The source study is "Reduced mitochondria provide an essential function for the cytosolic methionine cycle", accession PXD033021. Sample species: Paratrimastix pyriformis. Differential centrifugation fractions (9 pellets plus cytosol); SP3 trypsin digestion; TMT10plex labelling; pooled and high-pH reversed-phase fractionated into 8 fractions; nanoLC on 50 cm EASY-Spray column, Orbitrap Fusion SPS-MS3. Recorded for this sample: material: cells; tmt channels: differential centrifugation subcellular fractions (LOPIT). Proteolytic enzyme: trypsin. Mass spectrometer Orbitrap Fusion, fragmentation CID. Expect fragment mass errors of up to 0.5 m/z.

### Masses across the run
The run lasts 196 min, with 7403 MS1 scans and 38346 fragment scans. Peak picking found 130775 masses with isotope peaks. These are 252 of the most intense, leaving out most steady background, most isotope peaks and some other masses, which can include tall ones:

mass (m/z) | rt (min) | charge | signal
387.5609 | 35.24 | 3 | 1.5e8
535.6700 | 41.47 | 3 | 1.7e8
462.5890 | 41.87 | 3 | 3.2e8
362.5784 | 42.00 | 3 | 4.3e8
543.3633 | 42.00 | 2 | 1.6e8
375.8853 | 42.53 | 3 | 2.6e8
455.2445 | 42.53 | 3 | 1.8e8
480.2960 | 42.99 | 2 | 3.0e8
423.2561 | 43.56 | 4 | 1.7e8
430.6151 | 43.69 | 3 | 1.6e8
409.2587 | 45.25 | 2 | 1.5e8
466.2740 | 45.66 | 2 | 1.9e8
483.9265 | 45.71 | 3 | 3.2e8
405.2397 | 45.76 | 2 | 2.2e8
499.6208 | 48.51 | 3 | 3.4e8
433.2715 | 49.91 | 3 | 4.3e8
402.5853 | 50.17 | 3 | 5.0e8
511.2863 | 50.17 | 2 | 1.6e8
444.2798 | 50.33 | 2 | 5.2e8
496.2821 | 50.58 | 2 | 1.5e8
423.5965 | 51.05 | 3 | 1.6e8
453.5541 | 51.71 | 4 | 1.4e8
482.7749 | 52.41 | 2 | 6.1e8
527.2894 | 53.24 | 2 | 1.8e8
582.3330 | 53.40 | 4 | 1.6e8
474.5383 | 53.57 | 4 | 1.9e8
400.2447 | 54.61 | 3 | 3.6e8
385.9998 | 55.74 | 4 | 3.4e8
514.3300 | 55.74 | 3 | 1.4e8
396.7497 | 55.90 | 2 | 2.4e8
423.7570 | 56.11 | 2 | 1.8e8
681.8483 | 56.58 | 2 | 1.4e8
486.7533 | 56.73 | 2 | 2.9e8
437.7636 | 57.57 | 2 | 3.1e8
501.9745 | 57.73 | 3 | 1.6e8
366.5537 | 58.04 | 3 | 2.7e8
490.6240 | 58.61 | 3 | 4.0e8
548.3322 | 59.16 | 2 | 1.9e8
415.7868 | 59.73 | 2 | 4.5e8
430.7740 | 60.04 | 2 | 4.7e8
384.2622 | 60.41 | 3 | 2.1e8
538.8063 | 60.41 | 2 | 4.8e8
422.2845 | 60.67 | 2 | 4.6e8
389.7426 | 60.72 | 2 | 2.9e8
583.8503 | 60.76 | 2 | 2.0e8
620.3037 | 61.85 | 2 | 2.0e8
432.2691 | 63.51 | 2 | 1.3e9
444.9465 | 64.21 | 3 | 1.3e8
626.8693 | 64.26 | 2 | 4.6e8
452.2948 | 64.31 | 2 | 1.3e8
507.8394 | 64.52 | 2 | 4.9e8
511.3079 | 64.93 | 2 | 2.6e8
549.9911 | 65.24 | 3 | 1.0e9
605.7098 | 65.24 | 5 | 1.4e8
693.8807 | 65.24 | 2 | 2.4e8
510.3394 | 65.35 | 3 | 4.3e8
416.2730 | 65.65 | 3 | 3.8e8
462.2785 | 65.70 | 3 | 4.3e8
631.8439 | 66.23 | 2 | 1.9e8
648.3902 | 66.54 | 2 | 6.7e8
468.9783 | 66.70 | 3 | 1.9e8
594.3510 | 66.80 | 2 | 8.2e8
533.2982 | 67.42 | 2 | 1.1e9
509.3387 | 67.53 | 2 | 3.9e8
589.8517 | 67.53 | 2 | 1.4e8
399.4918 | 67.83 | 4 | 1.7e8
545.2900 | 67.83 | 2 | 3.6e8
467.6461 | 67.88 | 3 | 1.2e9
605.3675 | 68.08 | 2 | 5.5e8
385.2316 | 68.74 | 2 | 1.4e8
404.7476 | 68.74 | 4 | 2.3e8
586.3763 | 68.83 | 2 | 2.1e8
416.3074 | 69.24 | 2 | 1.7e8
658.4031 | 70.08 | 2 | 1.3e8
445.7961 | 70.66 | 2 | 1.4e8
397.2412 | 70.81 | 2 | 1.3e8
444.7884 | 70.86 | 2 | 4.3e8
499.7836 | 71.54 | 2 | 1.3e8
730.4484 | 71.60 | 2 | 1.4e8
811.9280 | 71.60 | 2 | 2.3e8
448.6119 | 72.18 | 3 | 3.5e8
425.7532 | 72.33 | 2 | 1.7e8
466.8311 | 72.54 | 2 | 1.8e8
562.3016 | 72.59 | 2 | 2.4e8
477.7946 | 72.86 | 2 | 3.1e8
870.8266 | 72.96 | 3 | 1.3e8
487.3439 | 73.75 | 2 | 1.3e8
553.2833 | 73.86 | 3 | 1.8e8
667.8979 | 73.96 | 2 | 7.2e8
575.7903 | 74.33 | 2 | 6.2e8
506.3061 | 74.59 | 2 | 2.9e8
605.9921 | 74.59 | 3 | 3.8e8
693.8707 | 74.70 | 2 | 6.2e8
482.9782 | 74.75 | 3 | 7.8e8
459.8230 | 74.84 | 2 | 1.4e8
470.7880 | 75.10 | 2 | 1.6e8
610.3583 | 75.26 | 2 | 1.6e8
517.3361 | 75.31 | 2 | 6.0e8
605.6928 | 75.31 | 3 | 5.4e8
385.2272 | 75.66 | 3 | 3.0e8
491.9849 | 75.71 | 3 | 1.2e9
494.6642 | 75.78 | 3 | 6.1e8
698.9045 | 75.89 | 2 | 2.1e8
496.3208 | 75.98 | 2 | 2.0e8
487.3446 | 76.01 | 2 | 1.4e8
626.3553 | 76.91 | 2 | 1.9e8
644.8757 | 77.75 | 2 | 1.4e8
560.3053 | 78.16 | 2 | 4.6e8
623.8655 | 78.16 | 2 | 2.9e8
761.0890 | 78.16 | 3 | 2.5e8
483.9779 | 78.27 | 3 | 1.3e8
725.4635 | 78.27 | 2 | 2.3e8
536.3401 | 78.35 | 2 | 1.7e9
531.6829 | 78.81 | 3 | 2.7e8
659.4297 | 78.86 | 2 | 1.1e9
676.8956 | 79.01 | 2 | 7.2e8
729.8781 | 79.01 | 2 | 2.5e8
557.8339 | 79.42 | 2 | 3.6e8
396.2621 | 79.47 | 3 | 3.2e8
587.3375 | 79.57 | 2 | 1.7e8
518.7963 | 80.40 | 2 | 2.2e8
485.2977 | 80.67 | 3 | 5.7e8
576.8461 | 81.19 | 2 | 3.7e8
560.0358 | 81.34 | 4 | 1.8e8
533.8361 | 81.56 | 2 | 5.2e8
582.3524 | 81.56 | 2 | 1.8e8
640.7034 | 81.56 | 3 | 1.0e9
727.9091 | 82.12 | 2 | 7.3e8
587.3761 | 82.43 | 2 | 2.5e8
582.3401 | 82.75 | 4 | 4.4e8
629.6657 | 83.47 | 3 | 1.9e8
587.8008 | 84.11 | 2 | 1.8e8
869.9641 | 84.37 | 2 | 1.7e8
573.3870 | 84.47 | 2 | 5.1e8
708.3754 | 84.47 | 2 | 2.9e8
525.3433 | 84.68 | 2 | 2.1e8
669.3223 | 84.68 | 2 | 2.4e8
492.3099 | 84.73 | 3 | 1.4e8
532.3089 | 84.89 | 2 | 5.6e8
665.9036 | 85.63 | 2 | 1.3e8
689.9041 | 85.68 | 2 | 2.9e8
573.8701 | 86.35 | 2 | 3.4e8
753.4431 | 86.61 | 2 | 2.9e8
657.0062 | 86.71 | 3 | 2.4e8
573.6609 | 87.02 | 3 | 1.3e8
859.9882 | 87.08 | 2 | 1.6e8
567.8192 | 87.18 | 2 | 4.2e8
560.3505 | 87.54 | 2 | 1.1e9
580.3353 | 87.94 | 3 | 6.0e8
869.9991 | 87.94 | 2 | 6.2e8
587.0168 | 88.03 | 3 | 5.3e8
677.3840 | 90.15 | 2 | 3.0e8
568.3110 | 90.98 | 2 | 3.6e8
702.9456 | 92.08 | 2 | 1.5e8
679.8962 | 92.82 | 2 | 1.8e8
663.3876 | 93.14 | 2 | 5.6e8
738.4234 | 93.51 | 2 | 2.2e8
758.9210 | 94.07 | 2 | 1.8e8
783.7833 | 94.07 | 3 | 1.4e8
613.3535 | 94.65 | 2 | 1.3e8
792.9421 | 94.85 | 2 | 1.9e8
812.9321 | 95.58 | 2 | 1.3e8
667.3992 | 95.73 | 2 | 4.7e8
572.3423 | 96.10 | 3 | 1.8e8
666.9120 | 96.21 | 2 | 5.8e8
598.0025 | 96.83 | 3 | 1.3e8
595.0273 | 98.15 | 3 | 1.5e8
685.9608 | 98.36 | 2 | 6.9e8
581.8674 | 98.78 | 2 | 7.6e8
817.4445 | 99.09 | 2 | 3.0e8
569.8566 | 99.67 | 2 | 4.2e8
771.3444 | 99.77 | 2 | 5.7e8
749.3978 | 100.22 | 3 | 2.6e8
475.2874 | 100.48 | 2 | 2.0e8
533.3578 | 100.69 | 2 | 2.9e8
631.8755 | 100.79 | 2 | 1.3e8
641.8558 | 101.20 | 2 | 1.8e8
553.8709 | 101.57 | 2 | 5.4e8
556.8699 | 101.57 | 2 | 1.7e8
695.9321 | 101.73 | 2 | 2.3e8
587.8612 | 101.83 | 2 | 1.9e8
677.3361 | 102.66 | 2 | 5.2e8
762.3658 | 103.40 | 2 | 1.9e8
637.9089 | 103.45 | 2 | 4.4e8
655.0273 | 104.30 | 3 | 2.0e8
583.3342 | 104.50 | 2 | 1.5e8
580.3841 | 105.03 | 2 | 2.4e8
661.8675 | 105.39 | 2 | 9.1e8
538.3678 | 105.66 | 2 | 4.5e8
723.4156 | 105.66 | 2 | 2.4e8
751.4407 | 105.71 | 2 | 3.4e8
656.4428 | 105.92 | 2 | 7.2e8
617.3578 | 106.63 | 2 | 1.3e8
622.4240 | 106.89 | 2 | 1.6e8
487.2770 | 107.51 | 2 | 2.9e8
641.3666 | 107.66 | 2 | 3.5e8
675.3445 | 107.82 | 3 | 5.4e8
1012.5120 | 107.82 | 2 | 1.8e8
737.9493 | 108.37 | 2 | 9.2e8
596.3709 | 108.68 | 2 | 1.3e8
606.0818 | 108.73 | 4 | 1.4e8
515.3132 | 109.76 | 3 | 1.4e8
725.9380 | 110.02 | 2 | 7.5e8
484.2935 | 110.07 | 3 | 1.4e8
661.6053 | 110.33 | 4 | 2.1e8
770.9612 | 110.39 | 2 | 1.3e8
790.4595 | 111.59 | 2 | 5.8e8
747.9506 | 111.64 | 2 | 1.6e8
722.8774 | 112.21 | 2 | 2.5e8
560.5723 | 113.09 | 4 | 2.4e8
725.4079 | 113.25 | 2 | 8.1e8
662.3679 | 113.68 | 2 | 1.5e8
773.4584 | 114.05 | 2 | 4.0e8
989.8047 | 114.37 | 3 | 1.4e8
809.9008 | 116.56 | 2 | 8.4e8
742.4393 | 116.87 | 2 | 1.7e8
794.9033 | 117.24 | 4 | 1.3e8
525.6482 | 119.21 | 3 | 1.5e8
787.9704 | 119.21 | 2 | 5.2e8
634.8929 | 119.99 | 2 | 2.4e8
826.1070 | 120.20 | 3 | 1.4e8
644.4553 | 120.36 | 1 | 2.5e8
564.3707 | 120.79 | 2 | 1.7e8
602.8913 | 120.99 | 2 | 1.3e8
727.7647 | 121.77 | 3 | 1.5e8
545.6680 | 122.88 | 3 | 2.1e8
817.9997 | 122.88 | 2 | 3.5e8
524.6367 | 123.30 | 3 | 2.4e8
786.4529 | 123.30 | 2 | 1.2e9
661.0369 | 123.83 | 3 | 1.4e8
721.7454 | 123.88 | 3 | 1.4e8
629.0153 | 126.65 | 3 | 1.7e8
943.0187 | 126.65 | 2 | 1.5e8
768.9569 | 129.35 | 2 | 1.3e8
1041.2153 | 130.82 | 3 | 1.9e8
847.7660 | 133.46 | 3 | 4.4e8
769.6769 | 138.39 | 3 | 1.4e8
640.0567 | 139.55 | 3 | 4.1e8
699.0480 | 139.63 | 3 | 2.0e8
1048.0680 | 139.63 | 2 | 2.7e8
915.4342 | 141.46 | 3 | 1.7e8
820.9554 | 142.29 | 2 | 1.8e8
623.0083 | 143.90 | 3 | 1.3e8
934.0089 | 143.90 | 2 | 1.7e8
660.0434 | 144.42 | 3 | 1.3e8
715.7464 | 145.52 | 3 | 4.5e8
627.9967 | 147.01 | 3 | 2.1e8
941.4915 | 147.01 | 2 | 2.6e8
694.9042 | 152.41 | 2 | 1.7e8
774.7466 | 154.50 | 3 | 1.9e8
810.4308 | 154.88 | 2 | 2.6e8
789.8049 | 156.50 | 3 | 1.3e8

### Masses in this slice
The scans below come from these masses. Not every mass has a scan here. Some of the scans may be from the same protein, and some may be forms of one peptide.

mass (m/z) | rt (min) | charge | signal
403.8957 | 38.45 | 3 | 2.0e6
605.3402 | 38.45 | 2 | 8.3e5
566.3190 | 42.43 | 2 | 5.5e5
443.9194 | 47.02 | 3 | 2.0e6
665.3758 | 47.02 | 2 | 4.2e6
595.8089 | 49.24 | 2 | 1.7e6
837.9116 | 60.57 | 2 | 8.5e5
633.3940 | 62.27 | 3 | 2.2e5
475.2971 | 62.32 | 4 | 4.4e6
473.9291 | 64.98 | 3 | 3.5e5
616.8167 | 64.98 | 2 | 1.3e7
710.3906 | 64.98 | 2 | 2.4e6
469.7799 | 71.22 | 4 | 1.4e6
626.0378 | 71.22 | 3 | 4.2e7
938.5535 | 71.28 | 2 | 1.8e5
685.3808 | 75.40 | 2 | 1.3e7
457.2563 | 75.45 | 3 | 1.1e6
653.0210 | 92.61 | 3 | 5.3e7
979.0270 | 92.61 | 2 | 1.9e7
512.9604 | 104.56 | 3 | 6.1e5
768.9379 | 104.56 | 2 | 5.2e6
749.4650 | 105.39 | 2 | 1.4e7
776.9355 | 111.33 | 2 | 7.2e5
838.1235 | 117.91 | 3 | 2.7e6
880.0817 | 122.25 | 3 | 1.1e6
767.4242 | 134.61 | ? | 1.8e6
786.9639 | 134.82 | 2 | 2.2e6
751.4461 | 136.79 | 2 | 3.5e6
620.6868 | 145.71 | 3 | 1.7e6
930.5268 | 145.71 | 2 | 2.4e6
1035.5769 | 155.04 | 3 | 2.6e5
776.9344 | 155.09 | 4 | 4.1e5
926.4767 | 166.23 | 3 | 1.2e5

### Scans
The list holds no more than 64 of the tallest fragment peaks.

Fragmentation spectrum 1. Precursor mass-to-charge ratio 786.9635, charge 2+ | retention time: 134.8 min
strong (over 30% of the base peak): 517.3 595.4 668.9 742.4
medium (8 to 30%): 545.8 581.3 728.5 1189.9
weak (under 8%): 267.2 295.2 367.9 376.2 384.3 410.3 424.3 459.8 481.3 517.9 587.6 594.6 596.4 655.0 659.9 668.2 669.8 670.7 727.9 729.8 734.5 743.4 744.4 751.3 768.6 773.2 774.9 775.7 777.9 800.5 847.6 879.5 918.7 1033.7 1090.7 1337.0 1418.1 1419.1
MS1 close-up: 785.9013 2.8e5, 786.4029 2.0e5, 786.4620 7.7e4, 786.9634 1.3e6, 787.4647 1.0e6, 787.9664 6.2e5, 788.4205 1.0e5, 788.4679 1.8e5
Fragment matches: y3 at 384.3, b1 at 587.6, b3 at 847.6, b4 at 918.7, b5 at 1033.7, b5(2+) at 517.3, b6 at 1090.7, b6(2+) at 545.8, b7 at 1189.9, b7(2+) at 595.4, b8 at 1337.0, b8(2+) at 668.9, b9(2+) at 742.4
Putative peptide: [+229.1629]-K[+229.1629]FIADGVFFA
Certainty: 99%
From: 40S ribosomal protein S3 (PAPYR_4798, A0ABQ8ULE9)

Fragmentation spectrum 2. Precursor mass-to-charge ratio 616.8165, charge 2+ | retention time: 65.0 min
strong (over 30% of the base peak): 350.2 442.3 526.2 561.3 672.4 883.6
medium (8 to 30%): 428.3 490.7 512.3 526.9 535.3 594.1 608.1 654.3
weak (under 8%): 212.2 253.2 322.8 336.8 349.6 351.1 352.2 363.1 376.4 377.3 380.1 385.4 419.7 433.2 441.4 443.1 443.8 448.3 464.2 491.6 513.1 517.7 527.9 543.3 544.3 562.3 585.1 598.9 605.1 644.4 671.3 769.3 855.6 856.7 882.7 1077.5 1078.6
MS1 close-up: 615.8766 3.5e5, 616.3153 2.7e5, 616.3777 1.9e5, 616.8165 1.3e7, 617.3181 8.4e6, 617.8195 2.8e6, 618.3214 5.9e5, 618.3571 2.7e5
Fragment matches: y2 at 253.2, y3 at 350.2, y5 at 561.3, y6(2+) at 349.6, b3 at 535.3, b4 at 672.4, b4(2+) at 336.8, b6 at 883.6, b6(2+) at 442.3, b7(2+) at 490.7, b8(2+) at 526.2, b4-18 at 654.3, a4 at 644.4, precursor-18(2+) at 608.1, y3 isotope at 351.1, y5 isotope at 562.3
Putative peptide: [+229.1629]-FASHPNPAY
Certainty: 99%
From: 40S ribosomal protein S3 (PAPYR_4798, A0ABQ8ULE9)

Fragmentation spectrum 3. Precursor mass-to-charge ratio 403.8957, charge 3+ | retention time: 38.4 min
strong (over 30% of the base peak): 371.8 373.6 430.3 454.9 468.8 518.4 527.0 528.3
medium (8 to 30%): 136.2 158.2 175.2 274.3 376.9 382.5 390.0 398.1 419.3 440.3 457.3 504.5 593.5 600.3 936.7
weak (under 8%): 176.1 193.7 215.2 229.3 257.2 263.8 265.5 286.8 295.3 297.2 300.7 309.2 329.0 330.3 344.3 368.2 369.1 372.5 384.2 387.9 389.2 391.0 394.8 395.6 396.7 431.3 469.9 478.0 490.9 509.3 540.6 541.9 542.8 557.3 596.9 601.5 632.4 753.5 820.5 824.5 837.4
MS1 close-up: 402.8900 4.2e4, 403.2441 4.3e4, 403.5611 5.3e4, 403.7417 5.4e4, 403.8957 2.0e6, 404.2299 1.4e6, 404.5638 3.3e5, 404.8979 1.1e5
Fragment matches: y1 at 175.2, y2 at 274.3, y4 at 430.3, y5 at 593.5, y5(2+) at 297.2, y6 at 753.5, y7 at 824.5, b2 at 457.3, b3(2+) at 309.2, b5(2+) at 419.3, b6 at 936.7, b6(2+) at 468.8, b7(2+) at 518.4, y1-17 at 158.2, y2-17 at 257.2, b2-17 at 440.3, b3-17 at 600.3, b5-17 at 820.5, precursor-18(3+) at 398.1, imm. Y at 136.2, y4 isotope at 431.3, b3-17 isotope at 601.5
Putative peptide: [+229.1629]-RAC[+57.0215]YGVVR
Certainty: 99%
From: 40S ribosomal protein S3 (PAPYR_4798, A0ABQ8ULE9)

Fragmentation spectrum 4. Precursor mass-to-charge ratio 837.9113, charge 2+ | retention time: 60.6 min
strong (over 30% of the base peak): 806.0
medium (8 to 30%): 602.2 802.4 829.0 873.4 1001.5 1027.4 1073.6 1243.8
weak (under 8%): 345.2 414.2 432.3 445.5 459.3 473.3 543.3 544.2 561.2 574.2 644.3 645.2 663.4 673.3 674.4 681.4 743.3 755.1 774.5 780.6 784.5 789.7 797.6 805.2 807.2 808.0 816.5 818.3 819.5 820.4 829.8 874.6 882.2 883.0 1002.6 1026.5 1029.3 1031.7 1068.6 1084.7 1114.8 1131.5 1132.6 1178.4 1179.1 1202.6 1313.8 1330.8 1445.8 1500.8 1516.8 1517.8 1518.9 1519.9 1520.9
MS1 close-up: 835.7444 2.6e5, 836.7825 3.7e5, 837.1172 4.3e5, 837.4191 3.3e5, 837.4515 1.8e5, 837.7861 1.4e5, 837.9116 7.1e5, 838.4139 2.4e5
Fragment matches: y3 at 432.3, y4 at 561.2, y5 at 674.4, y9 at 1073.6, y10 at 1202.6, y11 at 1330.8, b1 at 345.2, b2 at 473.3, b3 at 602.2, b4 at 673.3, b7 at 1001.5, b9 at 1243.8, b11 at 1500.8, y4-18 at 543.3, a2 at 445.5, a3 at 574.2, a5 at 774.5, b5 or y6 at 802.4, y7 or b6 at 873.4, precursor-18(2+) at 829.0
Putative peptide: [+229.1629]-DQEAEAQLEQER
Certainty: 99%
From: Ubiquitin carboxyl-terminal hydrolase (PAPYR_10745, A0ABQ8U851)

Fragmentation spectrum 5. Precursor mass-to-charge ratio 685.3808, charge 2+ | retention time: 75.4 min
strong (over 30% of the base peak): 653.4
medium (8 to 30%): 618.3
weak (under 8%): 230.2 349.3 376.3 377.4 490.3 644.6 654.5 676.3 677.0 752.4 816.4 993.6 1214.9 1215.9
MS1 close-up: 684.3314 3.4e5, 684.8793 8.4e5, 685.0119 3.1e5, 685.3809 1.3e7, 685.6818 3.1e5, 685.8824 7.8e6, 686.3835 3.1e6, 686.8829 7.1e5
Fragment matches: y1 at 376.3, y4 at 618.3, y7 at 993.6, b1 at 377.4, b2 at 490.3, b4 at 752.4, a1 at 349.3
Putative peptide: [+229.1629]-FIM[+15.9949]DNGAK[+229.1629]
Certainty: 90%
From: 40S ribosomal protein S3 (PAPYR_4798, A0ABQ8ULE9)

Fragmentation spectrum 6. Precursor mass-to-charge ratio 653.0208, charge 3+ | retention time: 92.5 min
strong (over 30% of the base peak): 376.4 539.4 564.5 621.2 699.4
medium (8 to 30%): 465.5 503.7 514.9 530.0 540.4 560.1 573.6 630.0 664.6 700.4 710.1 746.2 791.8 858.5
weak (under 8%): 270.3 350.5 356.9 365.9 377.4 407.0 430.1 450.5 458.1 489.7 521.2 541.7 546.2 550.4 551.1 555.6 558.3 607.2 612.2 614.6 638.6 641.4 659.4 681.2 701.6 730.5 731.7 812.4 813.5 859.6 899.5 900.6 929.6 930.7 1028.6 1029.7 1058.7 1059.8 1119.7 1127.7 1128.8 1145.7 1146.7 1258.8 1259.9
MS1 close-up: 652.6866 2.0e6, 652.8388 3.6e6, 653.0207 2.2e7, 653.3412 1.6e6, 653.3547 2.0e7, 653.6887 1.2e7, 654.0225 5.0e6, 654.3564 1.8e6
Fragment matches: y1 at 376.4, y2 at 539.4, y2(2+) at 270.3, y3 at 699.4, y4 at 812.4, y5 at 899.5, y6 at 1028.6, y6(2+) at 514.9, y7(2+) at 550.4, b4 at 558.3, b5 at 659.4, b6 at 730.5, b7 at 858.5, b8 at 929.6, b8(2+) at 465.5, b9 at 1058.7, b9(2+) at 530.0, b10 at 1145.7, b10(2+) at 573.6, b11 at 1258.8, b11(2+) at 630.0, b12(2+) at 710.1, b13(2+) at 791.8, b10-18(2+) at 564.5, b11-18(2+) at 621.2, y1 isotope at 377.4, y2 isotope at 540.4, b6 isotope at 731.7, b7 isotope at 859.6, b8 isotope at 930.7, y6 isotope at 1029.7, b9 isotope at 1059.8, b10 isotope at 1146.7
Putative peptide: [+229.1629]-GLSATAQAESLC[+57.0215]YK[+229.1629]
Certainty: 99%
From: 40S ribosomal protein S3 (PAPYR_4798, A0ABQ8ULE9)

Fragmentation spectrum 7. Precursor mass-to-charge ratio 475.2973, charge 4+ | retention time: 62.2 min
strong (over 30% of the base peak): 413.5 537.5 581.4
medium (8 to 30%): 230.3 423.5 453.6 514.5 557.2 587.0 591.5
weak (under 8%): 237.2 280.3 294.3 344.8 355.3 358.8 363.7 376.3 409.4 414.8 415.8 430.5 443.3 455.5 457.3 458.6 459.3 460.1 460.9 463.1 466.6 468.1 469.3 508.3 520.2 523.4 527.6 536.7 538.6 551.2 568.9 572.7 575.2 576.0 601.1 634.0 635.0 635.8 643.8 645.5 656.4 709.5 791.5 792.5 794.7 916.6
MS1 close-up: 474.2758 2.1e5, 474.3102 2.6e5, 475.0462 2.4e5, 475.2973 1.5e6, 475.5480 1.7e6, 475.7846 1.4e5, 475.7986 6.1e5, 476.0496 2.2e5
Fragment matches: y1 at 376.3, y2(2+) at 237.2, y4(2+) at 363.7, y5(2+) at 413.5, y7(2+) at 527.6, y8(2+) at 591.5, y9(2+) at 656.4, b2(2+) at 358.8, b3(2+) at 423.5, b5(2+) at 537.5, b6(2+) at 587.0, y4-17 at 709.5
Putative peptide: [+229.1629]-K[+229.1629]EEVEVPRPK[+229.1629]
Certainty: 99%
From: Radial spoke head 1 (PAPYR_1318, A0ABQ8UUT9)

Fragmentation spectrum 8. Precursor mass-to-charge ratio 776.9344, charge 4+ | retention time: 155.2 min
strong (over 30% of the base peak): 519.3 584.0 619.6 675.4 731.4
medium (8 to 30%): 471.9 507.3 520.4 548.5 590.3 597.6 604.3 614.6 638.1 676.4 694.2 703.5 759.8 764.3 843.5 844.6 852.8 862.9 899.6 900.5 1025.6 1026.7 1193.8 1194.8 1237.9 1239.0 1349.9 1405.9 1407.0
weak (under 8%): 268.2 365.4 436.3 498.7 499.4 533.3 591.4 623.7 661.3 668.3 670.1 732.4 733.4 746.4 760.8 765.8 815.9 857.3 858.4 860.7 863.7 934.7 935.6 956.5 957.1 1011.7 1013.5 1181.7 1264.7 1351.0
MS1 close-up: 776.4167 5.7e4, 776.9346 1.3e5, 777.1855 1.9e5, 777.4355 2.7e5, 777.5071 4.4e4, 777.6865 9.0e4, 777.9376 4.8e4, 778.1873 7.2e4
Fragment matches: y4 at 519.3, y5 at 590.3, y6 at 661.3, y8 at 857.3, y10 at 1025.6, y12 at 1193.8, y13 at 1264.7, b5 at 731.4, b7 at 899.6, b9(2+) at 548.5, b10(2+) at 584.0, b11 at 1237.9, b11(2+) at 619.6, b13 at 1405.9, b19(2+) at 956.5, a3 at 533.3, a4 at 604.3, a5 or b13(2+) at 703.5, y4 isotope at 520.4, b5 isotope at 732.4, b7 isotope at 900.5, y10 isotope at 1026.7, y12 isotope at 1194.8, b11 isotope at 1239.0, b13 isotope at 1407.0
Putative peptide: [+229.1629]-PAYAVPAPVAAPAPAPVAAPAPAPVAAPQQF
Certainty: 90%
From: 40S ribosomal protein S3 (PAPYR_4798, A0ABQ8ULE9)

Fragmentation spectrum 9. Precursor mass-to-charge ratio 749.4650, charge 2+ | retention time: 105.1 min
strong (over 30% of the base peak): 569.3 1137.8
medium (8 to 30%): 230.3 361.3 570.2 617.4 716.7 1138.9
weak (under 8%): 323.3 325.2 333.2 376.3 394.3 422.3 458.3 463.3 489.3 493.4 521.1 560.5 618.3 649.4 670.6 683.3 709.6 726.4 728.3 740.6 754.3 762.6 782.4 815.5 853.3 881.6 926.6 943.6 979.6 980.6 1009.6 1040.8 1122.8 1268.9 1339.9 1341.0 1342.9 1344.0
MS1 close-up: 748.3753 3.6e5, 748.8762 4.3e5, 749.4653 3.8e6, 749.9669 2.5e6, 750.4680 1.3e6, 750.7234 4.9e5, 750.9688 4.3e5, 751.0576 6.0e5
Fragment matches: y1 at 376.3, y2 at 489.3, y3 at 560.5, y4 at 617.4, y5 at 716.7, y6 at 815.5, y7 at 943.6, y8 at 1040.8, y8(2+) at 521.1, y9 at 1137.8, y9(2+) at 569.3, b1 at 361.3, b2 at 458.3, b4 at 683.3, b5 at 782.4, b6 at 881.6, b8 at 1009.6, b9 at 1122.8, a1 at 333.2, precursor-18(2+) at 740.6, y4 isotope at 618.3, y9 isotope at 1138.9
Putative peptide: [+229.1629]-MPPQVVGALK[+229.1629]
Certainty: 99%
From: Transmembrane CLPTM1 family protein (PAPYR_3652, A0ABQ8UM54)

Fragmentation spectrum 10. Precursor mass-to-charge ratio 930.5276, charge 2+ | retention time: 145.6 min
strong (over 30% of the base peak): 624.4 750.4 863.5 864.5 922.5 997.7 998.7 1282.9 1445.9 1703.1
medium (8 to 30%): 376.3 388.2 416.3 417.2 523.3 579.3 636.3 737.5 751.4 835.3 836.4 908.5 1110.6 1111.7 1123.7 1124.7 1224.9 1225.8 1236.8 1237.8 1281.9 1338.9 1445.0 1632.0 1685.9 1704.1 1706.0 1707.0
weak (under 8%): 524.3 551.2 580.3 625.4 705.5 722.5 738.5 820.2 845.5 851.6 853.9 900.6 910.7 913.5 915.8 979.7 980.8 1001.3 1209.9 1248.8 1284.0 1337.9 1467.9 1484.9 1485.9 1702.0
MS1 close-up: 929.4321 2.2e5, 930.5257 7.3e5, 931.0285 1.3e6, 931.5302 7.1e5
Fragment matches: y1 at 376.3, y2 at 523.3, y3 at 624.4, y4 at 737.5, y5 at 900.6, y6 at 997.7, y7 at 1110.6, y8 at 1224.9, y9 at 1281.9, y10 at 1445.0, b1 at 416.3, b2 at 579.3, b3 at 636.3, b4 at 750.4, b5 at 863.5, b7 at 1123.7, b8 at 1236.8, b9 at 1337.9, b10 at 1484.9, y6-18 at 979.7, b5-18 at 845.5, b10-17 at 1467.9, a1 at 388.2, a2 at 551.2, a4 at 722.5, precursor-17(2+) at 922.5, b1 isotope at 417.2, y2 isotope at 524.3, b2 isotope at 580.3, y3 isotope at 625.4, y4 isotope at 738.5, b4 isotope at 751.4, y8 isotope at 1225.8
Putative peptide: [+229.1629]-WYGNLPYLTFK[+229.1629]
Certainty: 99%
From: Transmembrane CLPTM1 family protein (PAPYR_3652, A0ABQ8UM54)

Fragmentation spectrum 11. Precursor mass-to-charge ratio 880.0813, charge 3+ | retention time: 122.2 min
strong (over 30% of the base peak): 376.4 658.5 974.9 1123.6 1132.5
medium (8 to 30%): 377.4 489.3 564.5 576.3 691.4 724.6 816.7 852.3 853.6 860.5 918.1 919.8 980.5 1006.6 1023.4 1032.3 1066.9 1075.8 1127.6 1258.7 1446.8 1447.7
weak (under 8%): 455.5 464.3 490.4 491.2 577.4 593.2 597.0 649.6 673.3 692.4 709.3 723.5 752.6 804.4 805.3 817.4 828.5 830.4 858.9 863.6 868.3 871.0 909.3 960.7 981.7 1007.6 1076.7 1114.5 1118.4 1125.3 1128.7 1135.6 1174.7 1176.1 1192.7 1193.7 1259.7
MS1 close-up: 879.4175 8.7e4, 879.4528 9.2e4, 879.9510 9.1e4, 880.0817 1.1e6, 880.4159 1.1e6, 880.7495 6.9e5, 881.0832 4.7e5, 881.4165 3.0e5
Fragment matches: y1 at 376.4, y2 at 489.3, y3 at 576.3, y6 at 919.8, y7 at 1006.6, y8 at 1135.6, y9 at 1192.7, y9(2+) at 597.0, b2 at 464.3, b3 at 593.2, b4 at 724.6, b5 at 852.3, b7 at 980.5, b8 at 1127.6, b8(2+) at 564.5, b9 at 1258.7, b10(2+) at 658.5, b11 at 1446.8, b12(2+) at 752.6, b13(2+) at 816.7, b14(2+) at 860.5, b15(2+) at 918.1, b16(2+) at 974.9, b17(2+) at 1032.3, b18(2+) at 1075.8, y9-18 at 1174.7, y17(2+) or b17-18(2+) at 1023.4, y1 isotope at 377.4, y2 isotope at 490.4, y3 isotope at 577.4, y7 isotope at 1007.6, b8 isotope at 1128.7, y9 isotope at 1193.7, b9 isotope at 1259.7, b11 isotope at 1447.7
Putative peptide: [+229.1629]-SFEMQGAM[+15.9949]MGMGESDIDSIK[+229.1629]
Certainty: 85%
Next best: [+229.1629]-SFEMQGAMM[+15.9949]GMGESDIDSIK[+229.1629] (confidence 10%)
From: Transmembrane CLPTM1 family protein (PAPYR_3652, A0ABQ8UM54)

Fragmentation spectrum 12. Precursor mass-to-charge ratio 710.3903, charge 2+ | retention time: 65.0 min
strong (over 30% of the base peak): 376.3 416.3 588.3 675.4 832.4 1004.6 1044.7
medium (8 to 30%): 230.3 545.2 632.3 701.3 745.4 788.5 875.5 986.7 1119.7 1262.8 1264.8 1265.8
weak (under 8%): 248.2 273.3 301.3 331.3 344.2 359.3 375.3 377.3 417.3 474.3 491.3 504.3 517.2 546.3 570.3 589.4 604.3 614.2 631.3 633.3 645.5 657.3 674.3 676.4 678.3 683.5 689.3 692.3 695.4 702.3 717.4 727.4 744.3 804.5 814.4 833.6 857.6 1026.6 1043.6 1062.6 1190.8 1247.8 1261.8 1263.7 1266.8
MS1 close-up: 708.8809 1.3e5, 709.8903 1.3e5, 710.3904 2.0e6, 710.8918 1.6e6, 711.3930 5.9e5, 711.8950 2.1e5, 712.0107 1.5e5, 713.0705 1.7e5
Fragment matches: y1 at 376.3, y2 at 491.3, y3 at 588.3, y4 at 675.4, y5 at 788.5, y6 at 875.5, y7 at 1004.6, y8 at 1119.7, b1 at 301.3, b2 at 416.3, b3 at 545.2, b4 at 632.3, b5 at 745.4, b6 at 832.4, b8 at 1044.7, y1-17 at 359.3, y2-17 at 474.3, y7-18 at 986.7, b4-18 at 614.2, b5-18 at 727.4, b6-18 at 814.4, a1 at 273.3, a3 at 517.2, a4 at 604.3, a5 at 717.4, a6 at 804.5, precursor-18(2+) at 701.3, y1 isotope at 377.3, b2 isotope at 417.3, b3 isotope at 546.3, y3 isotope at 589.4, b4 isotope at 633.3, y4 isotope at 676.4
Putative peptide: [+229.1629]-ADESISPDK[+229.1629]
Certainty: 99%
From: 40S ribosomal protein S3 (PAPYR_4798, A0ABQ8ULE9)

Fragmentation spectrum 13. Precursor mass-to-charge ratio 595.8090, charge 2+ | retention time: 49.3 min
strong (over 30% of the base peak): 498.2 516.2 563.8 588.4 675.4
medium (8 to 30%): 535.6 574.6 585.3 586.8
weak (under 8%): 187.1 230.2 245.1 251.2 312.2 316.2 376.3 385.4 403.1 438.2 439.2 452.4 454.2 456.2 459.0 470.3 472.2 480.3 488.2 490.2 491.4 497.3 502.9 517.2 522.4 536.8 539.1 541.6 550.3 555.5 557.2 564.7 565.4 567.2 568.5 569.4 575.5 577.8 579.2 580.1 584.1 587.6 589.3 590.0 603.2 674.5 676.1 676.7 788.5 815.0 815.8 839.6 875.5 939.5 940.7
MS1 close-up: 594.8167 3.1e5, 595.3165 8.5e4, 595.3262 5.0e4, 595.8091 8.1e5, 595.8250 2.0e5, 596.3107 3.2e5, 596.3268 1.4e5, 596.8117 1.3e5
Against scan 12, this peptide measures about 229.16 Da lighter. The peaks in common include that scan's y1, y2, y3, y4, y5 and y6. Shifted by that mass: scan 12's b2 to 187.1, b3 to 316.2, b4 to 403.1, b5 to 516.2, b6 to 603.2.
Fragment matches: y1 at 376.3, y2 at 491.4, y3 at 588.4, y4 at 675.4, y5 at 788.5, y6 at 875.5, b2 at 187.1, b3 at 316.2, b4 at 403.1, b5 at 516.2, b6 at 603.2, b5-18 at 498.2, b6-18 at 585.3, a5 at 488.2, precursor-18(2+) at 586.8, b5 isotope at 517.2, y3 isotope at 589.3
Putative peptide: ADESISPDK[+229.1629]
Certainty: 99%
From: 40S ribosomal protein S3 (PAPYR_4798, A0ABQ8ULE9)

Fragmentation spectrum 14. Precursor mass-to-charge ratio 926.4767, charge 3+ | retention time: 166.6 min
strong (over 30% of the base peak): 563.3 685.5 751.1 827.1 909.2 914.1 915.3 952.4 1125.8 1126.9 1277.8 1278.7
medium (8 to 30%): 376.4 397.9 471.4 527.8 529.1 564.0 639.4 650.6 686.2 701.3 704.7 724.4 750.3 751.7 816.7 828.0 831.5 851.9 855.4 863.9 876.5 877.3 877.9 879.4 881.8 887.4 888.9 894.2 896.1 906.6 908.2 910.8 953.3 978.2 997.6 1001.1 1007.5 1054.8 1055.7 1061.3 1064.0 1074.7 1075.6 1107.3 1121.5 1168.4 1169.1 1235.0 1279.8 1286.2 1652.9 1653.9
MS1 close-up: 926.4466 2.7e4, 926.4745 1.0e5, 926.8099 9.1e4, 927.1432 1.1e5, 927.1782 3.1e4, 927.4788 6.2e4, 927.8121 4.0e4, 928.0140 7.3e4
Fragment matches: y7 at 855.4, y8 at 952.4, y11 at 1277.8, y11(2+) at 639.4, y12(2+) at 704.7, y14 at 1652.9, y14(2+) at 827.1, b8 at 1054.8, b9 at 1125.8, b11(2+) at 685.5, b12(2+) at 751.1, y8 isotope at 953.3, b8 isotope at 1055.7, b9 isotope at 1126.9, y11 isotope at 1278.7, y14 isotope at 1653.9
Putative peptide: [+229.1629]-TPTPPAFLAPFMPQ[+0.9840]VPTTSEFDR
Certainty: 85%
From: Transmembrane CLPTM1 family protein (PAPYR_3652, A0ABQ8UM54)

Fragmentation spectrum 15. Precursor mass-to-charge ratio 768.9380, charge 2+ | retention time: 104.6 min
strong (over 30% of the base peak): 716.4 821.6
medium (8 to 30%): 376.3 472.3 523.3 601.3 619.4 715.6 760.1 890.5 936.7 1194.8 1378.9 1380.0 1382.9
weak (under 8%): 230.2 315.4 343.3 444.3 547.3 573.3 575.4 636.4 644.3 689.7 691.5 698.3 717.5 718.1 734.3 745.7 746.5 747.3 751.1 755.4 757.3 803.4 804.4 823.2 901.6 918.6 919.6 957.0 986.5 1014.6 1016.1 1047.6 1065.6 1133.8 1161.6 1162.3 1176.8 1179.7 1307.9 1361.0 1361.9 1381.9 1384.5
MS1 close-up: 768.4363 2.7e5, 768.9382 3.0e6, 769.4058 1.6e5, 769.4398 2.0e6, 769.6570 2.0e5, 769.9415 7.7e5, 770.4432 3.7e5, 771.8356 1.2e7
Fragment matches: y1 at 376.3, y2 at 523.3, y3 at 636.4, y5 at 821.6, y6 at 936.7, y7 at 1065.6, y8 at 1194.8, b1 at 343.3, b2 at 472.3, b3 at 601.3, b4 at 716.4, b6 at 901.6, b7 at 1014.6, b8 at 1161.6, y3-17 at 619.4, b4-18 at 698.3, a1 at 315.4, a3 at 573.3, precursor-18(2+) at 760.1, b4 isotope at 717.5
Putative peptide: [+229.1629]-LEEN[+0.9840]GQLFK[+229.1629]
Certainty: 99%
From: V-type proton ATPase subunit G (PAPYR_2501, A0ABQ8URV0)

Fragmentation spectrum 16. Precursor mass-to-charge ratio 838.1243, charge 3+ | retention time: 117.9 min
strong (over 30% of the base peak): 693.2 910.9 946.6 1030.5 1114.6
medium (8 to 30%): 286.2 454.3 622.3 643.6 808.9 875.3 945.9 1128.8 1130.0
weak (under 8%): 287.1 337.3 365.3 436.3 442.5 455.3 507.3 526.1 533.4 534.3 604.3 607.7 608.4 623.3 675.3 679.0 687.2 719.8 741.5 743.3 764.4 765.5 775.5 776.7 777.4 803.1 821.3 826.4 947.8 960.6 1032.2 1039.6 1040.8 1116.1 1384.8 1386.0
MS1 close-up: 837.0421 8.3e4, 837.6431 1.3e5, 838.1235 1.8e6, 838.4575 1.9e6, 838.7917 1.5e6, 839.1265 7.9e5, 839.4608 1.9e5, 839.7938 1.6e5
Fragment matches: y3 at 286.2, y5 at 454.3, y7 at 622.3, y8 at 693.2, y9 at 764.4, y13 at 1128.8, b9(2+) at 607.7, b10(2+) at 643.6, b11 at 1384.8, b13(2+) at 776.7, b15(2+) at 875.3, b16(2+) at 910.9, b17(2+) at 945.9, b19(2+) at 1030.5, y5 isotope at 455.3, y7 isotope at 623.3, y9 isotope at 765.5, b11 isotope at 1386.0
Putative peptide: [+229.1629]-FASHPNPAYAVPAPVAAPAPAPVA
Certainty: 99%
From: 40S ribosomal protein S3 (PAPYR_4798, A0ABQ8ULE9)

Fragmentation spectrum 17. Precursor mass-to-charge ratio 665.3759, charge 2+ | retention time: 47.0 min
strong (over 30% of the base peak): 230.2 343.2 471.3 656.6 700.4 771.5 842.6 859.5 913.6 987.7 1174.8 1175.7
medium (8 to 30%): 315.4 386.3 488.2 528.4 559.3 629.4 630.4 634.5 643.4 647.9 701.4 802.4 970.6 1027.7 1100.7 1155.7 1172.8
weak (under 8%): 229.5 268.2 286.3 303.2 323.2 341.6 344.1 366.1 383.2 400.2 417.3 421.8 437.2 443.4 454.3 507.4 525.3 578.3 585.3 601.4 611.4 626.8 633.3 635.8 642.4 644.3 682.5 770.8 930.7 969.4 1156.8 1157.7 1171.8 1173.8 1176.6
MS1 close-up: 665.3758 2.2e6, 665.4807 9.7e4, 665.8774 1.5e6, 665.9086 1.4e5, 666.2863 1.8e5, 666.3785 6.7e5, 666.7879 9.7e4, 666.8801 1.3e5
Fragment matches: y2 at 303.2, y3 at 417.3, y4 at 488.2, y5 at 559.3, y8 at 802.4, y9 at 859.5, y10 at 987.7, b1 at 343.2, b2 at 471.3, b3 at 528.4, b4 at 629.4, b5 at 700.4, b6 at 771.5, b7 at 842.6, b8 at 913.6, b9 at 1027.7, b10 at 1155.7, y2-17 at 286.3, y3-17 at 400.2, y10-18 at 969.4, y10-17 at 970.6, b2-17 at 454.3, b4-18 at 611.4, b5-18 at 682.5, a1 at 315.4, a2 at 443.4, a4 at 601.4, precursor-18(2+) at 656.6, b10 isotope at 1156.8
Putative peptide: [+229.1629]-LQGTAAAANQR
Certainty: 99%
From: Pre-rRNA-processing protein PNO1 (PAPYR_8226, A0ABQ8UI55)

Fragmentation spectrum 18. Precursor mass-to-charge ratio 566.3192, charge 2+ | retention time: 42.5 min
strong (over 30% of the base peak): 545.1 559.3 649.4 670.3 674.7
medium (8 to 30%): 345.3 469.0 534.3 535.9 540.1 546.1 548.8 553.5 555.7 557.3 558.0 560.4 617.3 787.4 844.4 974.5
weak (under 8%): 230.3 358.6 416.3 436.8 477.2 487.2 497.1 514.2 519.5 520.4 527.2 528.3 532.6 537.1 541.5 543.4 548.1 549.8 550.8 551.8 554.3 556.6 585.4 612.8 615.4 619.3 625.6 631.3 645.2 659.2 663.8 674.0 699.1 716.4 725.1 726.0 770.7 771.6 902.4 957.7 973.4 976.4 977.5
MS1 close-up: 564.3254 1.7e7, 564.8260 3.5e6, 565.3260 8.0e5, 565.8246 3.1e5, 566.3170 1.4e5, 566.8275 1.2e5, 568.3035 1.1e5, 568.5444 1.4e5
Fragment matches: y7 at 787.4, b1 at 345.3, b3 at 487.2, b4 at 615.4, b6 at 844.4, precursor-18(2+) at 557.3
Putative peptide: [+229.1629]-DAAQTQLR
Certainty: 85%
From: Uncharacterized protein (PAPYR_8153, A0ABQ8UIE0)

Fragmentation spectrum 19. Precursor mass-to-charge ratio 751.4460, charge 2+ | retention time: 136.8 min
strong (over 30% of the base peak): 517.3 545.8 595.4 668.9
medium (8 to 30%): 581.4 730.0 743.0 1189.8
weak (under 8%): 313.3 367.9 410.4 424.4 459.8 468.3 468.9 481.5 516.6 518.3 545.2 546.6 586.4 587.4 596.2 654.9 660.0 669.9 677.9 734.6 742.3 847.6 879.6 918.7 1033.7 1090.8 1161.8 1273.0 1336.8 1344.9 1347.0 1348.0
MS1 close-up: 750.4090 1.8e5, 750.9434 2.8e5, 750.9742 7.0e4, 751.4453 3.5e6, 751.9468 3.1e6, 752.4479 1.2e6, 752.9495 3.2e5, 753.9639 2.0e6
Compared with scan 1, the neutral mass is about 71.03 Da lighter. Recurring here: scan 1's b5, b5(2+), b6, b6(2+), b7, b7(2+), b8 and b8(2+). Shifted by that mass: scan 1's y3 to 313.3 (y2 here).
Fragment matches: y2 at 313.3, b1 at 587.4, b2 at 734.6, b3 at 847.6, b4 at 918.7, b5 at 1033.7, b5(2+) at 517.3, b6 at 1090.8, b6(2+) at 545.8, b7 at 1189.8, b7(2+) at 595.4, b8 at 1336.8, b8(2+) at 668.9
Putative peptide: [+229.1629]-K[+229.1629]FIADGVFF
Certainty: 99%
From: 40S ribosomal protein S3 (PAPYR_4798, A0ABQ8ULE9)

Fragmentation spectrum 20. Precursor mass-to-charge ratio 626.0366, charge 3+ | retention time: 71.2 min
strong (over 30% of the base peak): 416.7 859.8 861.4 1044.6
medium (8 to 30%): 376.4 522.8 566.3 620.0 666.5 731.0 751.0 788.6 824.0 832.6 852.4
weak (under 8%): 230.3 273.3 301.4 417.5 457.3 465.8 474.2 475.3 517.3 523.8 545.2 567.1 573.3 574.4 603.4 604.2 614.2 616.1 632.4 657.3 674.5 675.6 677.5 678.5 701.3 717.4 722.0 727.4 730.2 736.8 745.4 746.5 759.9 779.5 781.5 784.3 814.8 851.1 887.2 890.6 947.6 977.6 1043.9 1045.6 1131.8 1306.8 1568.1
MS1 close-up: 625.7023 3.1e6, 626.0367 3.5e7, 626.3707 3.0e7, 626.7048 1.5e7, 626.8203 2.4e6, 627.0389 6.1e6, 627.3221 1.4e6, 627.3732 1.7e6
Compared with scan 12, this peptide measures about 456.32 Da heavier. Shared peaks include scan 12's b1, b3, b4, b5 and y1. Shifted by that mass: that scan's y4 to 1131.8 (y6 here).
Fragment matches: y1 at 376.4, y2 at 475.3, y3 at 832.6, y6 at 1131.8, y6(2+) at 566.3, y8(2+) at 666.5, y9(2+) at 731.0, y10(2+) at 788.6, b1 at 301.4, b3 at 545.2, b4 at 632.4, b5 at 745.4, b6(2+) at 416.7, b9(2+) at 701.3, b10(2+) at 751.0, y2-18 at 457.3, y9-18(2+) at 722.0, y5(2+) or b8(2+) at 522.8, y5 or b8 at 1044.6, precursor-18(3+) at 620.0, b5 isotope at 746.5
Putative peptide: [+229.1629]-ADESISPDK[+229.1629]VK[+229.1629]
Certainty: 99%
From: 40S ribosomal protein S3 (PAPYR_4798, A0ABQ8ULE9)

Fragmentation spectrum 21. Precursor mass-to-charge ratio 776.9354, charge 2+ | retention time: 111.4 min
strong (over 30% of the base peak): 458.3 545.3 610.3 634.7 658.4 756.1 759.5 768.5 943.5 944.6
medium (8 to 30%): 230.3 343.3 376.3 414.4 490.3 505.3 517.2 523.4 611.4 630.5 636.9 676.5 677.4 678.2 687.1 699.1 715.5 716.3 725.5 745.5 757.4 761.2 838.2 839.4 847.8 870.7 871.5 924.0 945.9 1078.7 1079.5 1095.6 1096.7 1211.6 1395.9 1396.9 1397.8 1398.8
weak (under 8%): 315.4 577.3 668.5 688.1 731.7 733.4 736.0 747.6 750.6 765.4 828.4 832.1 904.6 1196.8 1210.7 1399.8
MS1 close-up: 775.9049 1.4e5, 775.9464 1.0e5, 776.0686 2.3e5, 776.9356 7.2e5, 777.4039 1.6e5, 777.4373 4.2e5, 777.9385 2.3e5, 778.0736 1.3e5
Fragment matches: y1 at 376.3, y2 at 523.4, y3 at 610.3, y4 at 725.5, y7 at 1095.6, y8 at 1210.7, b1 at 343.3, b2 at 458.3, b4 at 715.5, b5 at 828.4, b6 at 943.5, y2-18 at 505.3, y7-17 at 1078.7, a1 at 315.4
Putative peptide: [+229.1629]-IDQELDSFK[+229.1629]
Certainty: 99%
From: Uncharacterized protein (PAPYR_8153, A0ABQ8UIE0)

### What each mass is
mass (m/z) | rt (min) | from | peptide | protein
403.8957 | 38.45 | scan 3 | [+229.1629]-RAC[+57.0215]YGVVR | 40S ribosomal protein S3 (A0ABQ8ULE9)
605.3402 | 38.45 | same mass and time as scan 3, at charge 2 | [+229.1629]-RAC[+57.0215]YGVVR | 40S ribosomal protein S3 (A0ABQ8ULE9)
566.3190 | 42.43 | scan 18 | [+229.1629]-DAAQTQLR | Uncharacterized protein (A0ABQ8UIE0)
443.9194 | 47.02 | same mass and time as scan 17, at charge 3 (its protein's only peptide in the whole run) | [+229.1629]-LQGTAAAANQR | Pre-rRNA-processing protein PNO1 (A0ABQ8UI55) (rests on one peptide)
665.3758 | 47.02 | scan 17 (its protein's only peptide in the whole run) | [+229.1629]-LQGTAAAANQR | Pre-rRNA-processing protein PNO1 (A0ABQ8UI55) (rests on one peptide)
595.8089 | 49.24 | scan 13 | ADESISPDK[+229.1629] | 40S ribosomal protein S3 (A0ABQ8ULE9)
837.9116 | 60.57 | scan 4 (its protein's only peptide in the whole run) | [+229.1629]-DQEAEAQLEQER | Ubiquitin carboxyl-terminal hydrolase (A0ABQ8U851) (rests on one peptide)
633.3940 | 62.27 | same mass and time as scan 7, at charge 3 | [+229.1629]-K[+229.1629]EEVEVPRPK[+229.1629] | Radial spoke head 1 (A0ABQ8UUT9)
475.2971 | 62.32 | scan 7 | [+229.1629]-K[+229.1629]EEVEVPRPK[+229.1629] | Radial spoke head 1 (A0ABQ8UUT9)
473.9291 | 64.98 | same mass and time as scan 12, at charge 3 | [+229.1629]-ADESISPDK[+229.1629] | 40S ribosomal protein S3 (A0ABQ8ULE9)
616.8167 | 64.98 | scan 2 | [+229.1629]-FASHPNPAY | 40S ribosomal protein S3 (A0ABQ8ULE9)
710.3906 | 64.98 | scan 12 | [+229.1629]-ADESISPDK[+229.1629] | 40S ribosomal protein S3 (A0ABQ8ULE9)
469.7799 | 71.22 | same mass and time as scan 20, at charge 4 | [+229.1629]-ADESISPDK[+229.1629]VK[+229.1629] | 40S ribosomal protein S3 (A0ABQ8ULE9)
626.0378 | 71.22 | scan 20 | [+229.1629]-ADESISPDK[+229.1629]VK[+229.1629] | 40S ribosomal protein S3 (A0ABQ8ULE9)
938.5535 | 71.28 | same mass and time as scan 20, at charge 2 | [+229.1629]-ADESISPDK[+229.1629]VK[+229.1629] | 40S ribosomal protein S3 (A0ABQ8ULE9)
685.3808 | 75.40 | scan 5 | [+229.1629]-FIM[+15.9949]DNGAK[+229.1629] | 40S ribosomal protein S3 (A0ABQ8ULE9)
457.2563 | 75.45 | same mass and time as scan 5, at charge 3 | [+229.1629]-FIM[+15.9949]DNGAK[+229.1629] | 40S ribosomal protein S3 (A0ABQ8ULE9)
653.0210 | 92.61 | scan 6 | [+229.1629]-GLSATAQAESLC[+57.0215]YK[+229.1629] | 40S ribosomal protein S3 (A0ABQ8ULE9)
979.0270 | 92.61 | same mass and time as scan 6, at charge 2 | [+229.1629]-GLSATAQAESLC[+57.0215]YK[+229.1629] | 40S ribosomal protein S3 (A0ABQ8ULE9)
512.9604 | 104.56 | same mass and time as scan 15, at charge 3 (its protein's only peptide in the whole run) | [+229.1629]-LEEN[+0.9840]GQLFK[+229.1629] | V-type proton ATPase subunit G (A0ABQ8URV0) (rests on one peptide)
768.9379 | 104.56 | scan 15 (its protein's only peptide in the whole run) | [+229.1629]-LEEN[+0.9840]GQLFK[+229.1629] | V-type proton ATPase subunit G (A0ABQ8URV0) (rests on one peptide)
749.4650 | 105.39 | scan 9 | [+229.1629]-MPPQVVGALK[+229.1629] | Transmembrane CLPTM1 family protein (A0ABQ8UM54)
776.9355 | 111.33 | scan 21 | [+229.1629]-IDQELDSFK[+229.1629] | Uncharacterized protein (A0ABQ8UIE0)
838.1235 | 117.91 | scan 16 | [+229.1629]-FASHPNPAYAVPAPVAAPAPAPVA | 40S ribosomal protein S3 (A0ABQ8ULE9)
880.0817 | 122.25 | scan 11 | [+229.1629]-SFEMQGAM[+15.9949]MGMGESDIDSIK[+229.1629] (site uncertain) | Transmembrane CLPTM1 family protein (A0ABQ8UM54)
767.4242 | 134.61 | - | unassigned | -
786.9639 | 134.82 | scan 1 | [+229.1629]-K[+229.1629]FIADGVFFA | 40S ribosomal protein S3 (A0ABQ8ULE9)
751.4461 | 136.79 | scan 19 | [+229.1629]-K[+229.1629]FIADGVFF | 40S ribosomal protein S3 (A0ABQ8ULE9)
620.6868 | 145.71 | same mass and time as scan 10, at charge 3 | [+229.1629]-WYGNLPYLTFK[+229.1629] | Transmembrane CLPTM1 family protein (A0ABQ8UM54)
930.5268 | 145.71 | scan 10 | [+229.1629]-WYGNLPYLTFK[+229.1629] | Transmembrane CLPTM1 family protein (A0ABQ8UM54)
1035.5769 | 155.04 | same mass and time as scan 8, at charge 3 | [+229.1629]-PAYAVPAPVAAPAPAPVAAPAPAPVAAPQQF | 40S ribosomal protein S3 (A0ABQ8ULE9)
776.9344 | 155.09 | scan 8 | [+229.1629]-PAYAVPAPVAAPAPAPVAAPAPAPVAAPQQF | 40S ribosomal protein S3 (A0ABQ8ULE9)
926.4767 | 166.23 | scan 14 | [+229.1629]-TPTPPAFLAPFMPQ[+0.9840]VPTTSEFDR | Transmembrane CLPTM1 family protein (A0ABQ8UM54)

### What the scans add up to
- Scans 1, 2, 3, 5, 6, 8, 12, 13, 16, 19 and 20: 10 peptides of 40S ribosomal protein S3 (PAPYR_4798, A0ABQ8ULE9). These scans cover residues 12-21, 97-110, 119-134 and 217-264 of its 264 residues.
- Scans 9, 10, 11 and 14: 4 peptides of Transmembrane CLPTM1 family protein (PAPYR_3652, A0ABQ8UM54). These scans cover residues 48-70, 236-245, 302-321 and 420-430 of its 648 residues.
- Scans 18 and 21: 2 peptides of Uncharacterized protein (PAPYR_8153, A0ABQ8UIE0). These scans cover residues 422-430 and 473-480 of its 1211 residues.